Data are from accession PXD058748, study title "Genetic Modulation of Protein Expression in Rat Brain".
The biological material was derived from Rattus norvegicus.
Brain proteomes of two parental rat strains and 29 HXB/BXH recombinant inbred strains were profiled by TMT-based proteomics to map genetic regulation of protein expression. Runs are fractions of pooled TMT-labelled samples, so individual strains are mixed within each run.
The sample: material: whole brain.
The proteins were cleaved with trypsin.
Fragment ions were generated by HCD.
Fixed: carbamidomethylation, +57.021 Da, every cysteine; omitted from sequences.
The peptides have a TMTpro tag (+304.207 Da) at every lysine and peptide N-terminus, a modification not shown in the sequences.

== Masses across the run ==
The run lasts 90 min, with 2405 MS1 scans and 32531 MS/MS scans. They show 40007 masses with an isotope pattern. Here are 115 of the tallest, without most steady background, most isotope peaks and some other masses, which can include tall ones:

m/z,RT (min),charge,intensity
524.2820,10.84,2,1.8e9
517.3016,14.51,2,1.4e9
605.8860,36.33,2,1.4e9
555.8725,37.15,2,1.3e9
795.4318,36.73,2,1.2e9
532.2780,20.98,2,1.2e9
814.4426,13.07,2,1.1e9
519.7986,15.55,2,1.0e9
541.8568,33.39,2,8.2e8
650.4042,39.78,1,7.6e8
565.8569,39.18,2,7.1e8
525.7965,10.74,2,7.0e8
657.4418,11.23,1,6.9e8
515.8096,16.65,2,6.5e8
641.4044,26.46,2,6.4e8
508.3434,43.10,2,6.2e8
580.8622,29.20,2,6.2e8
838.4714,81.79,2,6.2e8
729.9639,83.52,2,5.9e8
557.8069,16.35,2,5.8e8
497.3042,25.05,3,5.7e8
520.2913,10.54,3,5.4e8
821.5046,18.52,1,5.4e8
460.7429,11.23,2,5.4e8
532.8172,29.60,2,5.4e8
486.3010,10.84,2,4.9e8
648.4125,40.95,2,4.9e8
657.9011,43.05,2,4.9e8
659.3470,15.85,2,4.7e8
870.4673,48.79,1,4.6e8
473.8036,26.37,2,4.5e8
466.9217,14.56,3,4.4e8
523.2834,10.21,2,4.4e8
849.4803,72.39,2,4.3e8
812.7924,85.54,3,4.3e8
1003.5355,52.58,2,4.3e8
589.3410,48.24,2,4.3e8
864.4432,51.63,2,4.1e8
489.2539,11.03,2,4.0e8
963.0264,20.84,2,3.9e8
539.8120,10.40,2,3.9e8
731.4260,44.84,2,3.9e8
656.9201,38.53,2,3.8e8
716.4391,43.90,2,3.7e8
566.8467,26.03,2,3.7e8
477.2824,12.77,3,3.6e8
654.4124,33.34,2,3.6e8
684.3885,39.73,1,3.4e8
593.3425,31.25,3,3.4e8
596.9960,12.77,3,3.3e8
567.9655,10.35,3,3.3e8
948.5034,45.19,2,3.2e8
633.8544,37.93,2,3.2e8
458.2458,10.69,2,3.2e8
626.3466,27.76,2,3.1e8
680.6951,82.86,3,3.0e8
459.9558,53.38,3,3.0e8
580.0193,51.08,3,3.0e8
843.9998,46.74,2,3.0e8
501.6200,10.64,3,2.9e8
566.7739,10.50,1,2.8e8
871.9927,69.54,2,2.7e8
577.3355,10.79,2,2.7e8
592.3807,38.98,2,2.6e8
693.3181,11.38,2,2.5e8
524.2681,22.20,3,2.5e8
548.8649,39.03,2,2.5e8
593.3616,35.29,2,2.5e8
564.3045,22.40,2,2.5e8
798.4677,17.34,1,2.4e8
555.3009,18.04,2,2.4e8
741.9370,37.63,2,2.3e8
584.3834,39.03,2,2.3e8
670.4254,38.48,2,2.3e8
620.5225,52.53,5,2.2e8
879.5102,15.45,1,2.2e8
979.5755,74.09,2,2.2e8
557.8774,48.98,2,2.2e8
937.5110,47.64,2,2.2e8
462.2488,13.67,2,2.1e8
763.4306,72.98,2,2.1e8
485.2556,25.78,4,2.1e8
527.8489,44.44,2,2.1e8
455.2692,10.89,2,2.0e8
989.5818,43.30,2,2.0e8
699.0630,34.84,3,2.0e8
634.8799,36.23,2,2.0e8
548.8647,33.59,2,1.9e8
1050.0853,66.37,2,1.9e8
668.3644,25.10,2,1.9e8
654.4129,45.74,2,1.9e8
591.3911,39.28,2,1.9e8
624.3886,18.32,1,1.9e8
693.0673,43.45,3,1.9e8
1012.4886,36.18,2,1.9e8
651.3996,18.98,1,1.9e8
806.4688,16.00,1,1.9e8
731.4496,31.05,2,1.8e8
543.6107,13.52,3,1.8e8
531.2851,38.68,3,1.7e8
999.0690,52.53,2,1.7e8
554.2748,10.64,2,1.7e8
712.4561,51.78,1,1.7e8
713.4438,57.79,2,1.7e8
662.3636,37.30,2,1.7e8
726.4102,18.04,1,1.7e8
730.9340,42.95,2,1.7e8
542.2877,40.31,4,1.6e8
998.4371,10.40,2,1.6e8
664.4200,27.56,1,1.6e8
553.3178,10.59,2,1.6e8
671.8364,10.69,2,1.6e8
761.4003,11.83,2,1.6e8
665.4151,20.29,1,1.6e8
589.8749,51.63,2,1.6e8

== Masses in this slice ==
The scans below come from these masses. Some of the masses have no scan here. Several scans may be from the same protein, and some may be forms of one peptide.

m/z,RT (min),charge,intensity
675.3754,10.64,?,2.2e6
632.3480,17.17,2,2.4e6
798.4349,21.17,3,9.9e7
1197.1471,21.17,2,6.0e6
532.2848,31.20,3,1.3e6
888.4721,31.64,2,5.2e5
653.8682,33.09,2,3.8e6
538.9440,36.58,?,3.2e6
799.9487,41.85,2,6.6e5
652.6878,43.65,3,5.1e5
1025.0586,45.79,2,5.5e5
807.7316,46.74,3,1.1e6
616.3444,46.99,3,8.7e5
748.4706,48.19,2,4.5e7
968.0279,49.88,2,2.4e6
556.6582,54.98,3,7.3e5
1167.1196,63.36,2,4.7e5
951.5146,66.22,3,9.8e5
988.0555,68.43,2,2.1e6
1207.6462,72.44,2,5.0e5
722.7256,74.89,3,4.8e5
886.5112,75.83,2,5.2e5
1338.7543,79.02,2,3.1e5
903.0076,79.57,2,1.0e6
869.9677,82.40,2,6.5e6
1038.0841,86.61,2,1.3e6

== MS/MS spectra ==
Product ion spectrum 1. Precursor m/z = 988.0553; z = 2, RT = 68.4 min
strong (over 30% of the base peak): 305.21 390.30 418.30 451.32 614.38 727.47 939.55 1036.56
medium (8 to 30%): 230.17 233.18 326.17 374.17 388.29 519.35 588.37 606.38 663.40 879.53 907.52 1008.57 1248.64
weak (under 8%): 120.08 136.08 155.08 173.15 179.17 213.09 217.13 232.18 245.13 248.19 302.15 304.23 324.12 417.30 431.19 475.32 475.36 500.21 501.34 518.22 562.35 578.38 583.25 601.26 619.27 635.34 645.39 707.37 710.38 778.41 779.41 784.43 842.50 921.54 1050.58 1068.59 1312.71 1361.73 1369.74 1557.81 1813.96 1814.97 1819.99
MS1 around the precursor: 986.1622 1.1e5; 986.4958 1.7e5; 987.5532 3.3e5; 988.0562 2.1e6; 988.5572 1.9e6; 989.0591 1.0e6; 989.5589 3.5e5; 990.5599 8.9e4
Shortlist:
#1 ITSGPFEPDLYK, 99%
Explained peaks: {"immonium F": 120.08, "immonium Y": 136.08, "int GP": 155.08, "int PD": 213.09, "int PF-CO": 217.13, "int PF": 245.13, "int GPF": 302.15, "tag ion": 305.21, "int PDL": 326.17, "int PFE": 374.17, "a1": 390.30, "b1": 418.30, "int GPFE": 431.19, "y1": 451.32, "b2-H2O": 501.34, "b2": 519.35, "a3": 578.38, "b3-H2O": 588.37, "b3": 606.38, "y2": 614.38, "b4-H2O": 645.39, "b4": 663.40, "y3": 727.47, "y11²⁺": 779.41, "y4": 842.50, "a6": 879.53, "b6": 907.52, "y5-H2O": 921.54, "y5": 939.55, "a7": 1008.57, "b7": 1036.56, "y6-H2O": 1050.58, "y6": 1068.59, "b9": 1248.64, "y8": 1312.71, "b10": 1361.73, "y9": 1369.74, "y11": 1557.81}

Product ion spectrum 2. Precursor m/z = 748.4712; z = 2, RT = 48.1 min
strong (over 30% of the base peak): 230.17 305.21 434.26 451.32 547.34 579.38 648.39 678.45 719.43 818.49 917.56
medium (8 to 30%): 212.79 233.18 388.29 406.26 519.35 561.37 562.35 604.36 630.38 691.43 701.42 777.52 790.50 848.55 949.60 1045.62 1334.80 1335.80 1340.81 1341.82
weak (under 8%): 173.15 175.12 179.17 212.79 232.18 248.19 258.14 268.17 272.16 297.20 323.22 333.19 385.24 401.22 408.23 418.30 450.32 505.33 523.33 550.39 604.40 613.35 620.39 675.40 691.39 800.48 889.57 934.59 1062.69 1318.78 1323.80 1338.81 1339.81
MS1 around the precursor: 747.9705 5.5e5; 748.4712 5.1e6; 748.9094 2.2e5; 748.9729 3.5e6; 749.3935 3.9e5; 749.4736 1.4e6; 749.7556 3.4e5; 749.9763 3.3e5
Shortlist:
#1 ELTAVVQK, 99%
Explained peaks: {"int TAV": 272.16, "tag ion": 305.21, "int LTAV": 385.24, "a1": 406.26, "b1": 434.26, "y1": 451.32, "a2": 519.35, "y7-NH3²⁺": 523.33, "b2": 547.34, "y2-H2O": 561.37, "y2-NH3": 562.35, "y2": 579.38, "a3": 620.39, "b3-H2O": 630.38, "b3": 648.39, "y3": 678.45, "a4": 691.43, "b4-H2O": 701.42, "b4": 719.43, "y4": 777.52, "a5": 790.50, "b5-H2O": 800.48, "b5": 818.49, "y5": 848.55, "a6": 889.57, "b6": 917.56, "y6": 949.60, "b7": 1045.62, "y7": 1062.69}

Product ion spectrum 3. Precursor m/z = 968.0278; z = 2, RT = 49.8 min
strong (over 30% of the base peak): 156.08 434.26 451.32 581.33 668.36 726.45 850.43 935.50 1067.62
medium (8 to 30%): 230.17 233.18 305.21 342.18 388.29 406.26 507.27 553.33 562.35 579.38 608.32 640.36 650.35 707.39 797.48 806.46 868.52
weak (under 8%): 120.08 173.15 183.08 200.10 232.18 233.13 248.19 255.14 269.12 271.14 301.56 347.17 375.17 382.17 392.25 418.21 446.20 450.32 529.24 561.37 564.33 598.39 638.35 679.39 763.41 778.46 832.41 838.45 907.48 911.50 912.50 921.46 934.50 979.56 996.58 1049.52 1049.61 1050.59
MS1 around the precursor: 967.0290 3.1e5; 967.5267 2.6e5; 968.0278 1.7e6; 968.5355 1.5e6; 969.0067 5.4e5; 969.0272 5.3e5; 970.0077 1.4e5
Shortlist:
#1 TGTLTENNMAFK, 70%
Explained peaks: {"immonium F": 120.08, "tag ion": 305.21, "b1": 406.26, "y1": 451.32, "b3": 564.33, "y2": 598.39, "b5": 778.46}

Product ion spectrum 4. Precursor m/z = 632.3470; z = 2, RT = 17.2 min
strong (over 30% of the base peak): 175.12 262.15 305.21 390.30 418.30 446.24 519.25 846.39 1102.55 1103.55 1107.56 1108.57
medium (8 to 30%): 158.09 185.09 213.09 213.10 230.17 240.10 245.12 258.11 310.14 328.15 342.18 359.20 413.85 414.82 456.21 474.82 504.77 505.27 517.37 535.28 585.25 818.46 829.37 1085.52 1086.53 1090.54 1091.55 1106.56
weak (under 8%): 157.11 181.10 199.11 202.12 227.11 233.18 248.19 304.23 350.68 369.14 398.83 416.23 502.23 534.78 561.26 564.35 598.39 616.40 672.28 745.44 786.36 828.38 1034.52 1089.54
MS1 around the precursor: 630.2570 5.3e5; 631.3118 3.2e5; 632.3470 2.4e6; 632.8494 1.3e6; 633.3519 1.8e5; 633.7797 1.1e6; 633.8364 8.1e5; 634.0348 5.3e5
Shortlist:
#1 IVGEDSPSR, 99%
Explained peaks: {"y1-H2O": 157.11, "y1-NH3": 158.09, "y1": 175.12, "int SP": 185.09, "y2-NH3": 245.12, "y2": 262.15, "tag ion": 305.21, "y3-NH3": 342.18, "y3": 359.20, "a1": 390.30, "b1": 418.30, "y4": 446.24, "b2": 517.37, "y5": 561.26, "b5": 818.46, "y8-H2O": 828.38, "y8-NH3": 829.37, "y8": 846.39}

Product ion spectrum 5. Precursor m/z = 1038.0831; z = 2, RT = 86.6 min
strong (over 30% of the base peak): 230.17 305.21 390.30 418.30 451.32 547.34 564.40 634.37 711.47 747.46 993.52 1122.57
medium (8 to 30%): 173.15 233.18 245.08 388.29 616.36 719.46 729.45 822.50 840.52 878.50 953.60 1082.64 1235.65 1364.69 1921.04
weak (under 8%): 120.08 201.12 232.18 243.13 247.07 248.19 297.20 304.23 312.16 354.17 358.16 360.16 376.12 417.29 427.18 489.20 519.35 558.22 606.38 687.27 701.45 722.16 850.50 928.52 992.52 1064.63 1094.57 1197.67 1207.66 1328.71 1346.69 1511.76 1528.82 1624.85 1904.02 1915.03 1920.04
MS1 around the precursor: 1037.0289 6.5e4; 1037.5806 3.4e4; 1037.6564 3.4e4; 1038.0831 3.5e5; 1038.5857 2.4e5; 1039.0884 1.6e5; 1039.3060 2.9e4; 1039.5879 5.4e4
Shortlist:
#1 IESLMDEIEFLK, 99%
Explained peaks: {"immonium F": 120.08, "int SL": 201.12, "int EI": 243.13, "int DE": 245.08, "int MD": 247.07, "tag ion": 305.21, "int DEI": 358.16, "int LMD": 360.16, "int MDE": 376.12, "a1": 390.30, "b1": 418.30, "y1": 451.32, "int LMDE": 489.20, "a2": 519.35, "b2": 547.34, "y2": 564.40, "a3": 606.38, "b3-H2O": 616.36, "b3": 634.37, "y3": 711.47, "a4": 719.46, "b4-H2O": 729.45, "b4": 747.46, "y4-H2O": 822.50, "y4": 840.52, "a5": 850.50, "b5": 878.50, "y5": 953.60, "b6": 993.52, "y6-H2O": 1064.63, "y6": 1082.64, "a7": 1094.57, "b7": 1122.57, "y7": 1197.67, "a8": 1207.66, "b8": 1235.65, "y8": 1328.71, "b9-H2O": 1346.69, "b9": 1364.69, "b10": 1511.76, "y10": 1528.82, "b11": 1624.85}

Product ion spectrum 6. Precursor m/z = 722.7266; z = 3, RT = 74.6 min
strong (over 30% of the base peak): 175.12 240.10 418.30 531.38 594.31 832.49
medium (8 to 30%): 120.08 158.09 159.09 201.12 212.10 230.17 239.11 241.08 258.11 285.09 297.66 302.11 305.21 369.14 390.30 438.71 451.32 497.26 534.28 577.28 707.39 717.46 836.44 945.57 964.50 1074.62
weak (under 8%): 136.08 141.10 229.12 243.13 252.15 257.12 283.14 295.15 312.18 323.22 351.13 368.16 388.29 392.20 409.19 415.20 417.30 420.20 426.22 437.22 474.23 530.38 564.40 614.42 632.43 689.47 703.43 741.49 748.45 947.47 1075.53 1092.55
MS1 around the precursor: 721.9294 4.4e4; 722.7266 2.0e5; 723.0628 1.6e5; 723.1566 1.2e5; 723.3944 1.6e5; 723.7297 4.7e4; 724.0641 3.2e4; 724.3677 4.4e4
Shortlist:
#1 LLWDLEQQELPANHR, 99%
Explained peaks: {"y1-NH3": 158.09, "immonium W": 159.09, "y1": 175.12, "int DL-CO": 201.12, "int DL": 229.12, "int EQ-H2O": 240.10, "int LE": 243.13, "int QQ": 257.12, "int EQ": 258.11, "int PAN": 283.14, "y2-NH3": 295.15, "y5²⁺": 297.66, "int WD": 302.11, "tag ion": 305.21, "y2": 312.18, "a1": 390.30, "y3-NH3": 409.19, "int LWD": 415.20, "b1": 418.30, "int PANH": 420.20, "y3": 426.22, "y4": 497.26, "b2": 531.38, "y5-NH3": 577.28, "y5": 594.31, "a3": 689.47, "y6": 707.39, "b3": 717.46, "b4": 832.49, "y7": 836.44, "b5": 945.57, "y8-NH3": 947.47, "y8": 964.50, "b6": 1074.62, "y9-NH3": 1075.53, "y9": 1092.55}

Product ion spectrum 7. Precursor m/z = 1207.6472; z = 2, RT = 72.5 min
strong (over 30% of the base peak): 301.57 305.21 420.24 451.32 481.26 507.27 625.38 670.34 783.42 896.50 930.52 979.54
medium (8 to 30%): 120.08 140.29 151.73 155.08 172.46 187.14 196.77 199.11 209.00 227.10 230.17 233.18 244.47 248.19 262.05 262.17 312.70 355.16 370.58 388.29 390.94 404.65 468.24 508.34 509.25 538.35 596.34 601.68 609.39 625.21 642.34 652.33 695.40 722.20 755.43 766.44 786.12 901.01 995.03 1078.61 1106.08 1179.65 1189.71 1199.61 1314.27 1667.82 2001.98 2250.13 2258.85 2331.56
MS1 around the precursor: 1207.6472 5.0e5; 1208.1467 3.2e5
Shortlist:
#1 DSYLLTVTATDGTFSSK, 99%
Explained peaks: {"immonium F": 120.08, "tag ion": 305.21, "b1": 420.24, "y1": 451.32, "b2": 507.27, "y2": 538.35, "y3": 625.38, "a3": 642.34, "b3-H2O": 652.33, "b3": 670.34, "y4-NH3": 755.43, "b4": 783.42, "b5": 896.50, "y6": 930.52, "b6-H2O": 979.54, "b7-H2O": 1078.61, "b8-H2O": 1179.65, "y9-H2O": 1199.61}

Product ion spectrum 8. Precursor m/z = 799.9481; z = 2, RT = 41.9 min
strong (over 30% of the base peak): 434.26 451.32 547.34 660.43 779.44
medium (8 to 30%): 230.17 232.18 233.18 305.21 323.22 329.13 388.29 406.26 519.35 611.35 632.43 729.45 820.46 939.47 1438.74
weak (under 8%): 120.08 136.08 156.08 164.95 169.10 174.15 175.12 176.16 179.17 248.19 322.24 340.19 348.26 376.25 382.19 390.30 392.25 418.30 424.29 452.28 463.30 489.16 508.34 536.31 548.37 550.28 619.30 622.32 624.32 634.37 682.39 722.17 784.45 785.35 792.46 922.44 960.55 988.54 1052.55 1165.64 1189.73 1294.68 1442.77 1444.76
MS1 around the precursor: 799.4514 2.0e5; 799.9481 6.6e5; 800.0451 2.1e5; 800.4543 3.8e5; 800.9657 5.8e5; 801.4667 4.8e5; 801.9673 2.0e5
Shortlist:
#1 ELICPACK, 99%
Explained peaks: {"int PA": 169.10, "tag ion": 305.21, "int CPA": 329.13, "a1": 406.26, "b1": 434.26, "y1": 451.32, "int CPAC": 489.16, "a2": 519.35, "b2": 547.34, "y2": 611.35, "a3": 632.43, "b3": 660.43, "y3": 682.39, "y4": 779.44, "a4": 792.46, "b4": 820.46, "y5-NH3": 922.44, "y5": 939.47, "a6": 960.55, "b6": 988.54, "y6": 1052.55, "y7": 1165.64}

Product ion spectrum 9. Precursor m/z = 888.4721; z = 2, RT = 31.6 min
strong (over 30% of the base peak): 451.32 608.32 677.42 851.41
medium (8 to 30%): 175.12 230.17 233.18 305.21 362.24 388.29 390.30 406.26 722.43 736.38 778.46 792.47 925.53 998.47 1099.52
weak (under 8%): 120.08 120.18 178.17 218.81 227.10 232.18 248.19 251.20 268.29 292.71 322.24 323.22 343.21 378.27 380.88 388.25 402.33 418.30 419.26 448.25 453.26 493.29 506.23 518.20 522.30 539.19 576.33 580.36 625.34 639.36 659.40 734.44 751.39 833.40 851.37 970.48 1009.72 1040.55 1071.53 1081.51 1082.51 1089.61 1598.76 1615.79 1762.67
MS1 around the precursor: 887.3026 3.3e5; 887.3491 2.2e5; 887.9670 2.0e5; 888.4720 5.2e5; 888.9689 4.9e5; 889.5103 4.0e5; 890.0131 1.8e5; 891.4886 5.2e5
Shortlist:
#1 TSDQDFTPEK, 99%
Explained peaks: {"immonium F": 120.08, "int PE": 227.10, "tag ion": 305.21, "a1": 378.27, "b1": 406.26, "y1": 451.32, "b2": 493.29, "y2": 580.36, "b3": 608.32, "y3-H2O": 659.40, "y3": 677.42, "b4": 736.38, "y4": 778.46, "b5-H2O": 833.40, "b5": 851.41, "y5": 925.53, "a6": 970.48, "b6": 998.47, "y6": 1040.55, "a7": 1071.53, "b7-H2O": 1081.51, "b7-H2O isotope": 1082.51, "b7": 1099.52}

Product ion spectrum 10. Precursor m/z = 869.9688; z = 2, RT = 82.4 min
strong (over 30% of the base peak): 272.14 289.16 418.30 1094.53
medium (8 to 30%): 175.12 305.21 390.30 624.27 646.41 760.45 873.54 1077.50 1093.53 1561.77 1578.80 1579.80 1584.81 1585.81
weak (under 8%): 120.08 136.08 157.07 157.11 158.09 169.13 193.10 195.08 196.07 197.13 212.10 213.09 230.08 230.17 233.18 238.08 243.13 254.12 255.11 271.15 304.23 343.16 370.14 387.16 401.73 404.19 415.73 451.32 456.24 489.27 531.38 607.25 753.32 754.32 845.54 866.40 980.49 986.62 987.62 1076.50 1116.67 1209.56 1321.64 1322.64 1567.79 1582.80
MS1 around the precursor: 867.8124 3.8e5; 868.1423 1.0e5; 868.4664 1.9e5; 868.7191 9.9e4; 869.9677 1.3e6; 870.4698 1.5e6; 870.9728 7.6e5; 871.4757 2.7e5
Shortlist:
#1 ILDNLLEGYDNR, 99%
Explained peaks: {"immonium Y": 136.08, "y1-H2O": 157.11, "y1-NH3": 158.09, "y1": 175.12, "int DN": 230.08, "int LE": 243.13, "y2-H2O": 271.15, "y2-NH3": 272.14, "y2": 289.16, "tag ion": 305.21, "int LDN": 343.16, "y3-NH3": 387.16, "a1": 390.30, "y3": 404.19, "b1": 418.30, "int LDNL": 456.24, "b2": 531.38, "y5-NH3": 607.25, "y5": 624.27, "b3": 646.41, "y6": 753.32, "b4": 760.45, "a5": 845.54, "y7": 866.40, "b5": 873.54, "b6": 986.62, "b6 isotope": 987.62, "y9-NH3": 1076.50, "y9": 1093.53, "y11": 1321.64}

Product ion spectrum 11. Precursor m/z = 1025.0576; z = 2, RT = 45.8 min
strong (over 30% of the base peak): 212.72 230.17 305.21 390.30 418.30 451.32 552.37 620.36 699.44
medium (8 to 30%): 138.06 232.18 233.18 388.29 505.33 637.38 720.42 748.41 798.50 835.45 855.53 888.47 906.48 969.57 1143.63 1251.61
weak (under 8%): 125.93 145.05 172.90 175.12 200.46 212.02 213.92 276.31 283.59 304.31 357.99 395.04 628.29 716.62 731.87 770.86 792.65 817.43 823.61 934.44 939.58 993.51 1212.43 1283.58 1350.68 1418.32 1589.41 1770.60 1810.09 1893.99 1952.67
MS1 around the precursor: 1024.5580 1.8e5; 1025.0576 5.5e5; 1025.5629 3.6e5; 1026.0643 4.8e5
Shortlist:
#1 LSDQSASSNGVFTK, 99%
Explained peaks: {"tag ion": 305.21, "a1": 390.30, "b1": 418.30, "y1": 451.32, "b2": 505.33, "y2": 552.37, "b3": 620.36, "y3": 699.44, "a4": 720.42, "b4": 748.41, "y4": 798.50, "b5-H2O": 817.43, "b5": 835.45, "y5": 855.53, "b6-H2O": 888.47, "b6": 906.48, "y6": 969.57, "b7": 993.51, "y8": 1143.63, "b10": 1251.61, "b11": 1350.68}

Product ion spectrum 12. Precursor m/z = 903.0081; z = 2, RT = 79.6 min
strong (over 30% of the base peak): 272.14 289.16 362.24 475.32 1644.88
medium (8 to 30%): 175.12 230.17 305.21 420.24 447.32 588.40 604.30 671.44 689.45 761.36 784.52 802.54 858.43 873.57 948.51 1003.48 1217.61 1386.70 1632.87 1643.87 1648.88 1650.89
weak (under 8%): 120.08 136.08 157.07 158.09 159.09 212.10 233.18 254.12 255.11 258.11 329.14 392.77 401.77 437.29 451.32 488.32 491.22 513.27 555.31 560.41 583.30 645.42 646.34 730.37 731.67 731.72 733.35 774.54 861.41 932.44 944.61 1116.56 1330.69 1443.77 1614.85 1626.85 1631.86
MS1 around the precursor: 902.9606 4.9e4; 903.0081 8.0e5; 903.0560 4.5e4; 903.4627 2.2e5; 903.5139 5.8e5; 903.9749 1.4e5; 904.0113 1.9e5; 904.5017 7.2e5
Shortlist:
#1 GLITIAAQELSDNR, 99%
Explained peaks: {"y1-NH3": 158.09, "y1": 175.12, "int QE": 258.11, "y2-NH3": 272.14, "y2": 289.16, "tag ion": 305.21, "int AQE": 329.14, "b1": 362.24, "a2": 447.32, "b2": 475.32, "y4": 491.22, "a3": 560.41, "b3": 588.40, "y5": 604.30, "b4-H2O": 671.44, "b4": 689.45, "y6": 733.35, "a5": 774.54, "b5-H2O": 784.52, "b5": 802.54, "y7": 861.41, "b6": 873.57, "y8": 932.44, "b7": 944.61, "y9": 1003.48, "y10": 1116.56, "y11": 1217.61, "y12": 1330.69, "y13": 1443.77}

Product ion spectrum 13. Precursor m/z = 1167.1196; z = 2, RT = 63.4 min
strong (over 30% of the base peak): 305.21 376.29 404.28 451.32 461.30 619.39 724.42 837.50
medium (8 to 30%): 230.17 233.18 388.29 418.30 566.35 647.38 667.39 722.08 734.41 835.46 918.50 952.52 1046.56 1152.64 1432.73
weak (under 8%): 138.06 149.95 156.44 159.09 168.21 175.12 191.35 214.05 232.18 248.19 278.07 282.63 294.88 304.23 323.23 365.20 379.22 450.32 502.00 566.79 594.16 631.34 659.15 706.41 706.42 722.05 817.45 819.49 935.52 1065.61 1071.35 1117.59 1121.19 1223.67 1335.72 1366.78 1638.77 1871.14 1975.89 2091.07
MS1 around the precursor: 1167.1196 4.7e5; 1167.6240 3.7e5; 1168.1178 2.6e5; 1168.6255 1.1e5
Shortlist:
#1 VGWSTM[Oxidation]QASLDLGTDK, 99%
Explained peaks: {"immonium W": 159.09, "tag ion": 305.21, "a1": 376.29, "b1": 404.28, "y1": 451.32, "b2": 461.30, "y2": 566.35, "a3": 619.39, "b3": 647.38, "y3": 667.39, "y4-H2O": 706.41, "a4": 706.42, "y4": 724.42, "b4": 734.41, "b5-H2O": 817.45, "y5-H2O": 819.49, "b5": 835.46, "y5": 837.50, "b6-CH4SO": 918.50, "y6": 952.52, "b7-CH4SO": 1046.56, "y7": 1065.61, "b8-CH4SO": 1117.59, "y8": 1152.64, "y9": 1223.67, "b11-CH4SO": 1432.73}

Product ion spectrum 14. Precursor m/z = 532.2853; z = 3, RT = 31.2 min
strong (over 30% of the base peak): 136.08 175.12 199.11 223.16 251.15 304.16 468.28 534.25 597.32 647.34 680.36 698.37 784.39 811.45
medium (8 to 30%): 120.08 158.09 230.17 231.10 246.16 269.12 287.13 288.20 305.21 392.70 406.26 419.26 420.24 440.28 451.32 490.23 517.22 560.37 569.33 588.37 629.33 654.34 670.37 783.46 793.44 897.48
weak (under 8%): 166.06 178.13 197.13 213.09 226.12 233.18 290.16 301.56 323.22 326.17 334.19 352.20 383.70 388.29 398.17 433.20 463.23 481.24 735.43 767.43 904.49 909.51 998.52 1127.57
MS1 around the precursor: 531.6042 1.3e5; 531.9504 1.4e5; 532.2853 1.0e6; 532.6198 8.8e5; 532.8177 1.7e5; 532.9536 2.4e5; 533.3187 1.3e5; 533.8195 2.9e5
Shortlist:
#1 YETIHLTEER, 99%
Explained peaks: {"immonium Y": 136.08, "y1-NH3": 158.09, "y1": 175.12, "int ET-H2O": 213.09, "int IH-CO": 223.16, "int ET": 231.10, "int IH": 251.15, "y2-NH3": 287.13, "y2": 304.16, "tag ion": 305.21, "int TIH-H2O": 334.19, "int TIH": 352.20, "y6-H2O²⁺": 383.70, "y6²⁺": 392.70, "y3": 433.20, "a1": 440.28, "b1": 468.28, "int ETIH": 481.24, "y4-NH3": 517.22, "y4": 534.25, "a2": 569.33, "b2": 597.32, "y5-H2O": 629.33, "y5": 647.34, "a3": 670.37, "b3-H2O": 680.36, "b3": 698.37, "a4": 783.46, "y6": 784.39, "b4-H2O": 793.44, "b4": 811.45, "y7": 897.48, "y8": 998.52, "y9": 1127.57}

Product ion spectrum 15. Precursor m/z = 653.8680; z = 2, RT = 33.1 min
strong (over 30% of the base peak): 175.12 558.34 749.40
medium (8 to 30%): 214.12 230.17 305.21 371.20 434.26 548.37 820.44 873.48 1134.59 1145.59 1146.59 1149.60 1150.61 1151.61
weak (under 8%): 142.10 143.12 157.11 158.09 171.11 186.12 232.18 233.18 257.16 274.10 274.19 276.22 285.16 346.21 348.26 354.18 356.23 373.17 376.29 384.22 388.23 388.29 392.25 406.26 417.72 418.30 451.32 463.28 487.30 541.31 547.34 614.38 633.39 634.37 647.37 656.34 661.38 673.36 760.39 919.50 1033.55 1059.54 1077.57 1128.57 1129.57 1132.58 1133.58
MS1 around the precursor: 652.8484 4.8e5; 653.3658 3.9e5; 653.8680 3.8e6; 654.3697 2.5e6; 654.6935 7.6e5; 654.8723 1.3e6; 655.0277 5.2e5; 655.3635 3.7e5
Shortlist:
#1 ELSDAVNVR, 99%
Explained peaks: {"int AV-CO": 143.12, "y1-H2O": 157.11, "y1-NH3": 158.09, "int AV": 171.11, "y1": 175.12, "int VN-CO": 186.12, "int VN": 214.12, "y2-NH3": 257.16, "int SDA": 274.10, "y2": 274.19, "int AVN": 285.16, "tag ion": 305.21, "y3-NH3": 371.20, "int SDAV": 373.17, "int AVNV": 384.22, "y3": 388.23, "a1": 406.26, "b1": 434.26, "y4": 487.30, "y5-NH3": 541.31, "b2": 547.34, "y5": 558.34, "b3": 634.37, "y6-NH3": 656.34, "y6": 673.36, "b4": 749.40, "y7": 760.39, "b5": 820.44, "y8": 873.48, "b6": 919.50, "b7": 1033.55}

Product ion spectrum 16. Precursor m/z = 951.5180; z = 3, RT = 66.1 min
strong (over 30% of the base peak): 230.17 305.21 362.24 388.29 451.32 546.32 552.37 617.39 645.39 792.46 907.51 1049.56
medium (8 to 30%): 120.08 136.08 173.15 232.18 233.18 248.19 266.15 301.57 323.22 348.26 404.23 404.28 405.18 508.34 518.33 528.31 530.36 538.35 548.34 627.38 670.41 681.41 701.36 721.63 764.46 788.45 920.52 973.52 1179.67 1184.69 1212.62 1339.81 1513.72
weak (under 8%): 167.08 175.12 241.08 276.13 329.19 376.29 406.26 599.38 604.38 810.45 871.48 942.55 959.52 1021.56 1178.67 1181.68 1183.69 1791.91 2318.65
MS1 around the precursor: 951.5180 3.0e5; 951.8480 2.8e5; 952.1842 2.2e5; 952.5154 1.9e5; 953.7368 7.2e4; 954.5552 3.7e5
Shortlist:
#1 GPSVFQEYWDKPEETK, 99%
Explained peaks: {"immonium F": 120.08, "immonium Y": 136.08, "int FQ": 276.13, "tag ion": 305.21, "b1": 362.24, "int FQE": 405.18, "y1": 451.32, "a3": 518.33, "b3-H2O": 528.31, "int KP": 530.36, "b3": 546.32, "int DK": 548.34, "y2": 552.37, "a4": 617.39, "b4-H2O": 627.38, "b4": 645.39, "y6²⁺": 670.41, "y3": 681.41, "a5": 764.46, "int KPEE": 788.45, "b5": 792.46, "y4": 810.45, "y5": 907.51, "b6": 920.52, "b11²⁺": 973.52, "a7": 1021.56, "b7": 1049.56, "b8": 1212.62, "y6": 1339.81, "b10": 1513.72}

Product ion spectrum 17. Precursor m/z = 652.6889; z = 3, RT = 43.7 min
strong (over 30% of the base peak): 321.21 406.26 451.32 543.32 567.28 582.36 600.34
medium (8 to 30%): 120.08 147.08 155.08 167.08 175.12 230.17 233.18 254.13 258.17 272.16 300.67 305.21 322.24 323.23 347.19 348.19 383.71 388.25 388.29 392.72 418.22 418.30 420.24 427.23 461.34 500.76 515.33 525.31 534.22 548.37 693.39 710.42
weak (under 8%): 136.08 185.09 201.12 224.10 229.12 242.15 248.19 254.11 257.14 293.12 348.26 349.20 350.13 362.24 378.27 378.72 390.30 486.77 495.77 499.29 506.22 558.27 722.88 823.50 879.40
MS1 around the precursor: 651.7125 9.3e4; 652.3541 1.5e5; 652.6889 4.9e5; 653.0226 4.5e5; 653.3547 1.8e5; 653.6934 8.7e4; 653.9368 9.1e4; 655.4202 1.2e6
Shortlist:
#1 THGPSSFDLQMK, 99%
Explained peaks: {"immonium F": 120.08, "int GP": 155.08, "int PS-H2O": 167.08, "int PS": 185.09, "int DL-CO": 201.12, "int DL": 229.12, "int LQ": 242.15, "b2²⁺": 272.16, "b3²⁺": 300.67, "tag ion": 305.21, "b4²⁺": 349.20, "int SFD": 350.13, "a1": 378.27, "b5-H2O²⁺": 383.71, "b5²⁺": 392.72, "b1": 406.26, "b6-H2O²⁺": 427.23, "y1": 451.32, "b7-H2O²⁺": 500.76, "a2": 515.33, "b2-H2O": 525.31, "int PSSFD": 534.22, "b2": 543.32, "b8-H2O²⁺": 558.27, "b8²⁺": 567.28, "y2": 582.36, "b3": 600.34, "y3-NH3": 693.39, "y3": 710.42, "y4": 823.50}

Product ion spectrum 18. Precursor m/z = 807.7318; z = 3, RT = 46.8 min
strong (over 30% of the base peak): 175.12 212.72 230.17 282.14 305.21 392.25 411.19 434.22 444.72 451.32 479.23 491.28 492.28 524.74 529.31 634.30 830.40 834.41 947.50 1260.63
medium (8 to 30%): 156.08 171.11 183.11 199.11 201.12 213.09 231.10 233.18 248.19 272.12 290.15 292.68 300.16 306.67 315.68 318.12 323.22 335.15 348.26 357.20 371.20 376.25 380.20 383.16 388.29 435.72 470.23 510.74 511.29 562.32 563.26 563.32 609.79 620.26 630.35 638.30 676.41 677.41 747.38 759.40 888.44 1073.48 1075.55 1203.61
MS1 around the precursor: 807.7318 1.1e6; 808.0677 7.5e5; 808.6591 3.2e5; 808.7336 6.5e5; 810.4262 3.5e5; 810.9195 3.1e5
Shortlist:
#1 SHTEECLGGAQISLAEVCR, 99%
Explained peaks: {"int LG": 171.11, "y1": 175.12, "int IS-H2O": 183.11, "int IS": 201.12, "int TE-H2O": 213.09, "int TE": 231.10, "int AEV-H2O": 282.14, "int AEV": 300.16, "tag ion": 305.21, "b3-H2O²⁺": 306.67, "b3²⁺": 315.68, "y2-NH3": 318.12, "y2": 335.15, "b4-H2O²⁺": 371.20, "b4²⁺": 380.20, "b1": 392.25, "y3": 434.22, "b5-H2O²⁺": 435.72, "b5²⁺": 444.72, "b2-H2O": 511.29, "b6²⁺": 524.74, "b2": 529.31, "y4": 563.26, "b8²⁺": 609.79, "b3": 630.35, "y5": 634.30, "b9²⁺": 638.30, "y6": 747.38, "b4": 759.40, "y7": 834.41, "b5": 888.44, "y8": 947.50, "y9": 1075.55, "y11": 1203.61, "y12": 1260.63}

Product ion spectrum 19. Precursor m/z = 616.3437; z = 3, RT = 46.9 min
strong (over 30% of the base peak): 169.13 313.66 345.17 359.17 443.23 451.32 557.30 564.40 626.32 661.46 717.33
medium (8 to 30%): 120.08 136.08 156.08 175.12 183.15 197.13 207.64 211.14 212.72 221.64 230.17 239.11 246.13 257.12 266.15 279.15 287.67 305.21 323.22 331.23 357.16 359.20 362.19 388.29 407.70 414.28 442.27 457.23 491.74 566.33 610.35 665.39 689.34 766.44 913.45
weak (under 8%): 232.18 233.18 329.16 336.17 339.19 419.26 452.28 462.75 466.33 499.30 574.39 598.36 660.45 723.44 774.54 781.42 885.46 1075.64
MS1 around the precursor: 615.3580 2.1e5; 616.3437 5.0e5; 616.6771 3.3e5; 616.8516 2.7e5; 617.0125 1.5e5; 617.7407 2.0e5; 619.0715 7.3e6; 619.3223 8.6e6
Shortlist:
#1 HDCPVCLPLK, 99%
Explained peaks: {"int PV-CO": 169.13, "int LP-CO": 183.15, "int PV": 197.13, "int LP": 211.14, "b1²⁺": 221.64, "b2²⁺": 279.15, "tag ion": 305.21, "y3²⁺": 331.23, "int CPV": 357.16, "b3²⁺": 359.17, "b4²⁺": 407.70, "a1": 414.28, "b1": 442.27, "y1": 451.32, "b5²⁺": 457.23, "b2": 557.30, "y2": 564.40, "y3": 661.46, "a3": 689.34, "b3": 717.33, "y4": 774.54, "a5": 885.46, "b5": 913.45}

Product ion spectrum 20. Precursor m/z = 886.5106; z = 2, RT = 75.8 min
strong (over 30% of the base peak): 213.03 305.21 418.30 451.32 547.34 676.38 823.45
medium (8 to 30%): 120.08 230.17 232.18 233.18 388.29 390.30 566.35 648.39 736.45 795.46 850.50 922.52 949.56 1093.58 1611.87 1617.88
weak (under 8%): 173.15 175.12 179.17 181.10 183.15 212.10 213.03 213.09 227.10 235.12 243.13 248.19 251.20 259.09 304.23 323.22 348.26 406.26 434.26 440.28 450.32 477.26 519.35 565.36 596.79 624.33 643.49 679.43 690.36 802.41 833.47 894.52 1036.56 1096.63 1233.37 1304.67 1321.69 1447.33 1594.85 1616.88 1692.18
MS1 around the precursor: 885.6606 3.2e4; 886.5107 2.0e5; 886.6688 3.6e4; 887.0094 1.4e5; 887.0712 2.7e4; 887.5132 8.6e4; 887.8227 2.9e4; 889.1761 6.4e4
Shortlist:
#1 LEEFVNGLDK, 99%
Explained peaks: {"immonium F": 120.08, "int EE": 259.09, "tag ion": 305.21, "a1": 390.30, "b1": 418.30, "y1": 451.32, "a2": 519.35, "b2": 547.34, "y2": 566.35, "a3": 648.39, "b3": 676.38, "y3": 679.43, "y4": 736.45, "a4": 795.46, "b4": 823.45, "y5-NH3": 833.47, "y5": 850.50, "a5": 894.52, "b5": 922.52, "y6": 949.56, "b6": 1036.56, "b7": 1093.58, "y7": 1096.63, "b9-NH3": 1304.67, "b9": 1321.69}

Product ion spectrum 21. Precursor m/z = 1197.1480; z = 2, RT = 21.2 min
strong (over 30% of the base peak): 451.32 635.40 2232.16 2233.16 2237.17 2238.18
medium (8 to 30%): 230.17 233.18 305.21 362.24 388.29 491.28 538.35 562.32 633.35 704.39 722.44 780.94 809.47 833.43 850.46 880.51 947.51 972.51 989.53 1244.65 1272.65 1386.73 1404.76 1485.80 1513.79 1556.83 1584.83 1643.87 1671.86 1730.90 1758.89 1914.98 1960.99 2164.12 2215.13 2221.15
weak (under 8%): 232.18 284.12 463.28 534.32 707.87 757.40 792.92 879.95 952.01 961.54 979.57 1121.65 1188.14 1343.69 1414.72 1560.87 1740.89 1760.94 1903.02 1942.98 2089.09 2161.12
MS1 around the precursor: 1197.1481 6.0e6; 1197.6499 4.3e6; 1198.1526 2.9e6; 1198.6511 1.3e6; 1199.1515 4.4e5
Shortlist:
#1 GEAAAERPGEAAVASSPSK, 99%
Explained peaks: {"int PGE": 284.12, "tag ion": 305.21, "b1": 362.24, "y1": 451.32, "a2": 463.28, "b2": 491.28, "a3": 534.32, "y2": 538.35, "b3": 562.32, "b4": 633.35, "y3": 635.40, "b5": 704.39, "b12²⁺": 707.87, "y4": 722.44, "b13²⁺": 757.40, "y13²⁺": 780.94, "b14²⁺": 792.92, "y5": 809.47, "b6": 833.43, "b16²⁺": 879.95, "y6": 880.51, "y17²⁺": 952.01, "a7": 961.54, "b7-NH3": 972.51, "y7": 979.57, "b7": 989.53, "y9": 1121.65, "precursor-H2O²⁺": 1188.14, "a10": 1244.65, "b10": 1272.65, "b11": 1343.69, "a12": 1386.73, "y12": 1404.76, "b12": 1414.72, "a13": 1485.80, "b13": 1513.79, "a14": 1556.83, "y13": 1560.87, "b14": 1584.83, "a15": 1643.87, "b15": 1671.86, "a16": 1730.90, "b16-H2O": 1740.89, "b16": 1758.89, "y15": 1760.94, "y17": 1903.02, "a18": 1914.98, "b18": 1942.98}

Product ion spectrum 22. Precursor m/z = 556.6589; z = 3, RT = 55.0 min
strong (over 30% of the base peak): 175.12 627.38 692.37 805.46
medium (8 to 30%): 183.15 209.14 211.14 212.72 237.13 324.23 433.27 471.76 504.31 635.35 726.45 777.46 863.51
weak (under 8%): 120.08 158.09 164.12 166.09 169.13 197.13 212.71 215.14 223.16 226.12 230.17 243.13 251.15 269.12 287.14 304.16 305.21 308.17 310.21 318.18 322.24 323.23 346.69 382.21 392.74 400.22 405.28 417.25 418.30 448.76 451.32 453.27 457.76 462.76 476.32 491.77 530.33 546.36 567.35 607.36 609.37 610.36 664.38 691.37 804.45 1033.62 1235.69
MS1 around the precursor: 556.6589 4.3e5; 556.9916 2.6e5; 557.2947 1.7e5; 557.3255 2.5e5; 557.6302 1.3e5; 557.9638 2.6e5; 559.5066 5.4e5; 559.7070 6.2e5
Shortlist:
#1 QAMGLHVPIIER, 99%
Explained peaks: {"y1-NH3": 158.09, "int VP-CO": 169.13, "y1": 175.12, "int PI-CO": 183.15, "int VP": 197.13, "int HV-CO": 209.14, "int PI": 211.14, "int IE-CO": 215.14, "int LH-CO": 223.16, "int HV": 237.13, "int IE": 243.13, "int LH": 251.15, "y2-NH3": 287.14, "y2": 304.16, "tag ion": 305.21, "int GLH": 308.17, "int VPI": 310.21, "int PII": 324.23, "y3-NH3": 400.22, "a1": 405.28, "y3": 417.25, "b1": 433.27, "int PIIE": 453.27, "b6-H2O²⁺": 462.76, "b6²⁺": 471.76, "a2": 476.32, "b2": 504.31, "y4": 530.33, "a3": 607.36, "y5-H2O": 609.37, "y5-NH3": 610.36, "y5": 627.38, "b3": 635.35, "a4": 664.38, "b4": 692.37, "y6": 726.45, "a5": 777.46, "b5": 805.46, "y7": 863.51, "y9": 1033.62, "y11": 1235.69}

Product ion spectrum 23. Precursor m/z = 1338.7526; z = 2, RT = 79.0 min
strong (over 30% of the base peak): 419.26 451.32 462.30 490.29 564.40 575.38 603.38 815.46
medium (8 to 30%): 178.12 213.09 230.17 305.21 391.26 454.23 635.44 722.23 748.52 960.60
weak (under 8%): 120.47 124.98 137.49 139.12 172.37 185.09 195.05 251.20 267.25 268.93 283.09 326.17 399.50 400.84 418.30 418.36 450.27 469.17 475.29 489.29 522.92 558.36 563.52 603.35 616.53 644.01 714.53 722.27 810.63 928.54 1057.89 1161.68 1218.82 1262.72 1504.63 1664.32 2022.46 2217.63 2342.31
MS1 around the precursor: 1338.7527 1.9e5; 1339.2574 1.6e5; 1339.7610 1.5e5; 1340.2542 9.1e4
Shortlist:
#1 NALPDIQSSLATGGSPDLALK, 99%
Explained peaks: {"int SP": 185.09, "int PD": 213.09, "tag ion": 305.21, "int LPD": 326.17, "a1": 391.26, "b1": 419.26, "y1": 451.32, "int PDIQ": 454.23, "a2": 462.30, "b2": 490.29, "y2": 564.40, "a3": 575.38, "b3": 603.38, "y3": 635.44, "y4": 748.52, "b5": 815.46, "b6": 928.54, "y6": 960.60, "y9": 1161.68, "y10": 1262.72}

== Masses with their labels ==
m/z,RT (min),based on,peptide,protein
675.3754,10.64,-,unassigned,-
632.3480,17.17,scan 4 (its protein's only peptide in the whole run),IVGEDSPSR,Ncor2 (rests on one peptide)
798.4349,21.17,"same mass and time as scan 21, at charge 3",GEAAAERPGEAAVASSPSK,Marcks
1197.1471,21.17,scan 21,GEAAAERPGEAAVASSPSK,Marcks
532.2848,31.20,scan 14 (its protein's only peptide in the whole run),YETIHLTEER,Adnp (rests on one peptide)
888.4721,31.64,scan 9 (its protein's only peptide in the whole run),TSDQDFTPEK,Hdgfl2 (rests on one peptide)
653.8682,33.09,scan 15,ELSDAVNVR,Tax1bp1
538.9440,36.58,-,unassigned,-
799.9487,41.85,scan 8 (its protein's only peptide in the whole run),ELICPACK,Trim36 (rests on one peptide)
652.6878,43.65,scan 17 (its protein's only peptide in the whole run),THGPSSFDLQMK,Zc3h7b (rests on one peptide)
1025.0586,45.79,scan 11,LSDQSASSNGVFTK,Tax1bp1
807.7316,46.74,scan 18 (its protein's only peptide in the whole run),SHTEECLGGAQISLAEVCR,Wwc1 (rests on one peptide)
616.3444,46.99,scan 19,HDCPVCLPLK,Crebbp
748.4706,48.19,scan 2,ELTAVVQK,Rps3
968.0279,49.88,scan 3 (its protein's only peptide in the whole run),TGTLTENNMAFK (uncertain),"Atp11a, if the peptide is right (rests on one peptide)"
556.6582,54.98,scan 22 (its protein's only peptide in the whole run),QAMGLHVPIIER,Inpp5f (rests on one peptide)
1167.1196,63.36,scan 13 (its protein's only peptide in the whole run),VGWSTM[Oxidation]QASLDLGTDK,Ddx1 (rests on one peptide)
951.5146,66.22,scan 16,GPSVFQEYWDKPEETK,Acsf3
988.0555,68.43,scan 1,ITSGPFEPDLYK,Pa2g4
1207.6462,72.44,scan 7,DSYLLTVTATDGTFSSK,Fat1
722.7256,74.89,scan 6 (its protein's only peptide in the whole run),LLWDLEQQELPANHR,Rasip1 (rests on one peptide)
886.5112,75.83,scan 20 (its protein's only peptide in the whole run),LEEFVNGLDK,Rprd2 (rests on one peptide)
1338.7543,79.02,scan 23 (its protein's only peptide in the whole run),NALPDIQSSLATGGSPDLALK,Pkib (rests on one peptide)
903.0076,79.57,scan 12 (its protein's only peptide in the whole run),GLITIAAQELSDNR,Cpne2 (rests on one peptide)
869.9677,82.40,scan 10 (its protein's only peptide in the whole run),ILDNLLEGYDNR,Gabra6 (rests on one peptide)
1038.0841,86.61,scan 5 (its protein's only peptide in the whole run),IESLMDEIEFLK,Prph (rests on one peptide)

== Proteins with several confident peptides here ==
- Scans 11 and 15: 2 peptides of Tax1-binding protein 1 homolog (Tax1bp1, Q66HA4). These scans cover residues 376-384 and 466-479 of its 813 residues.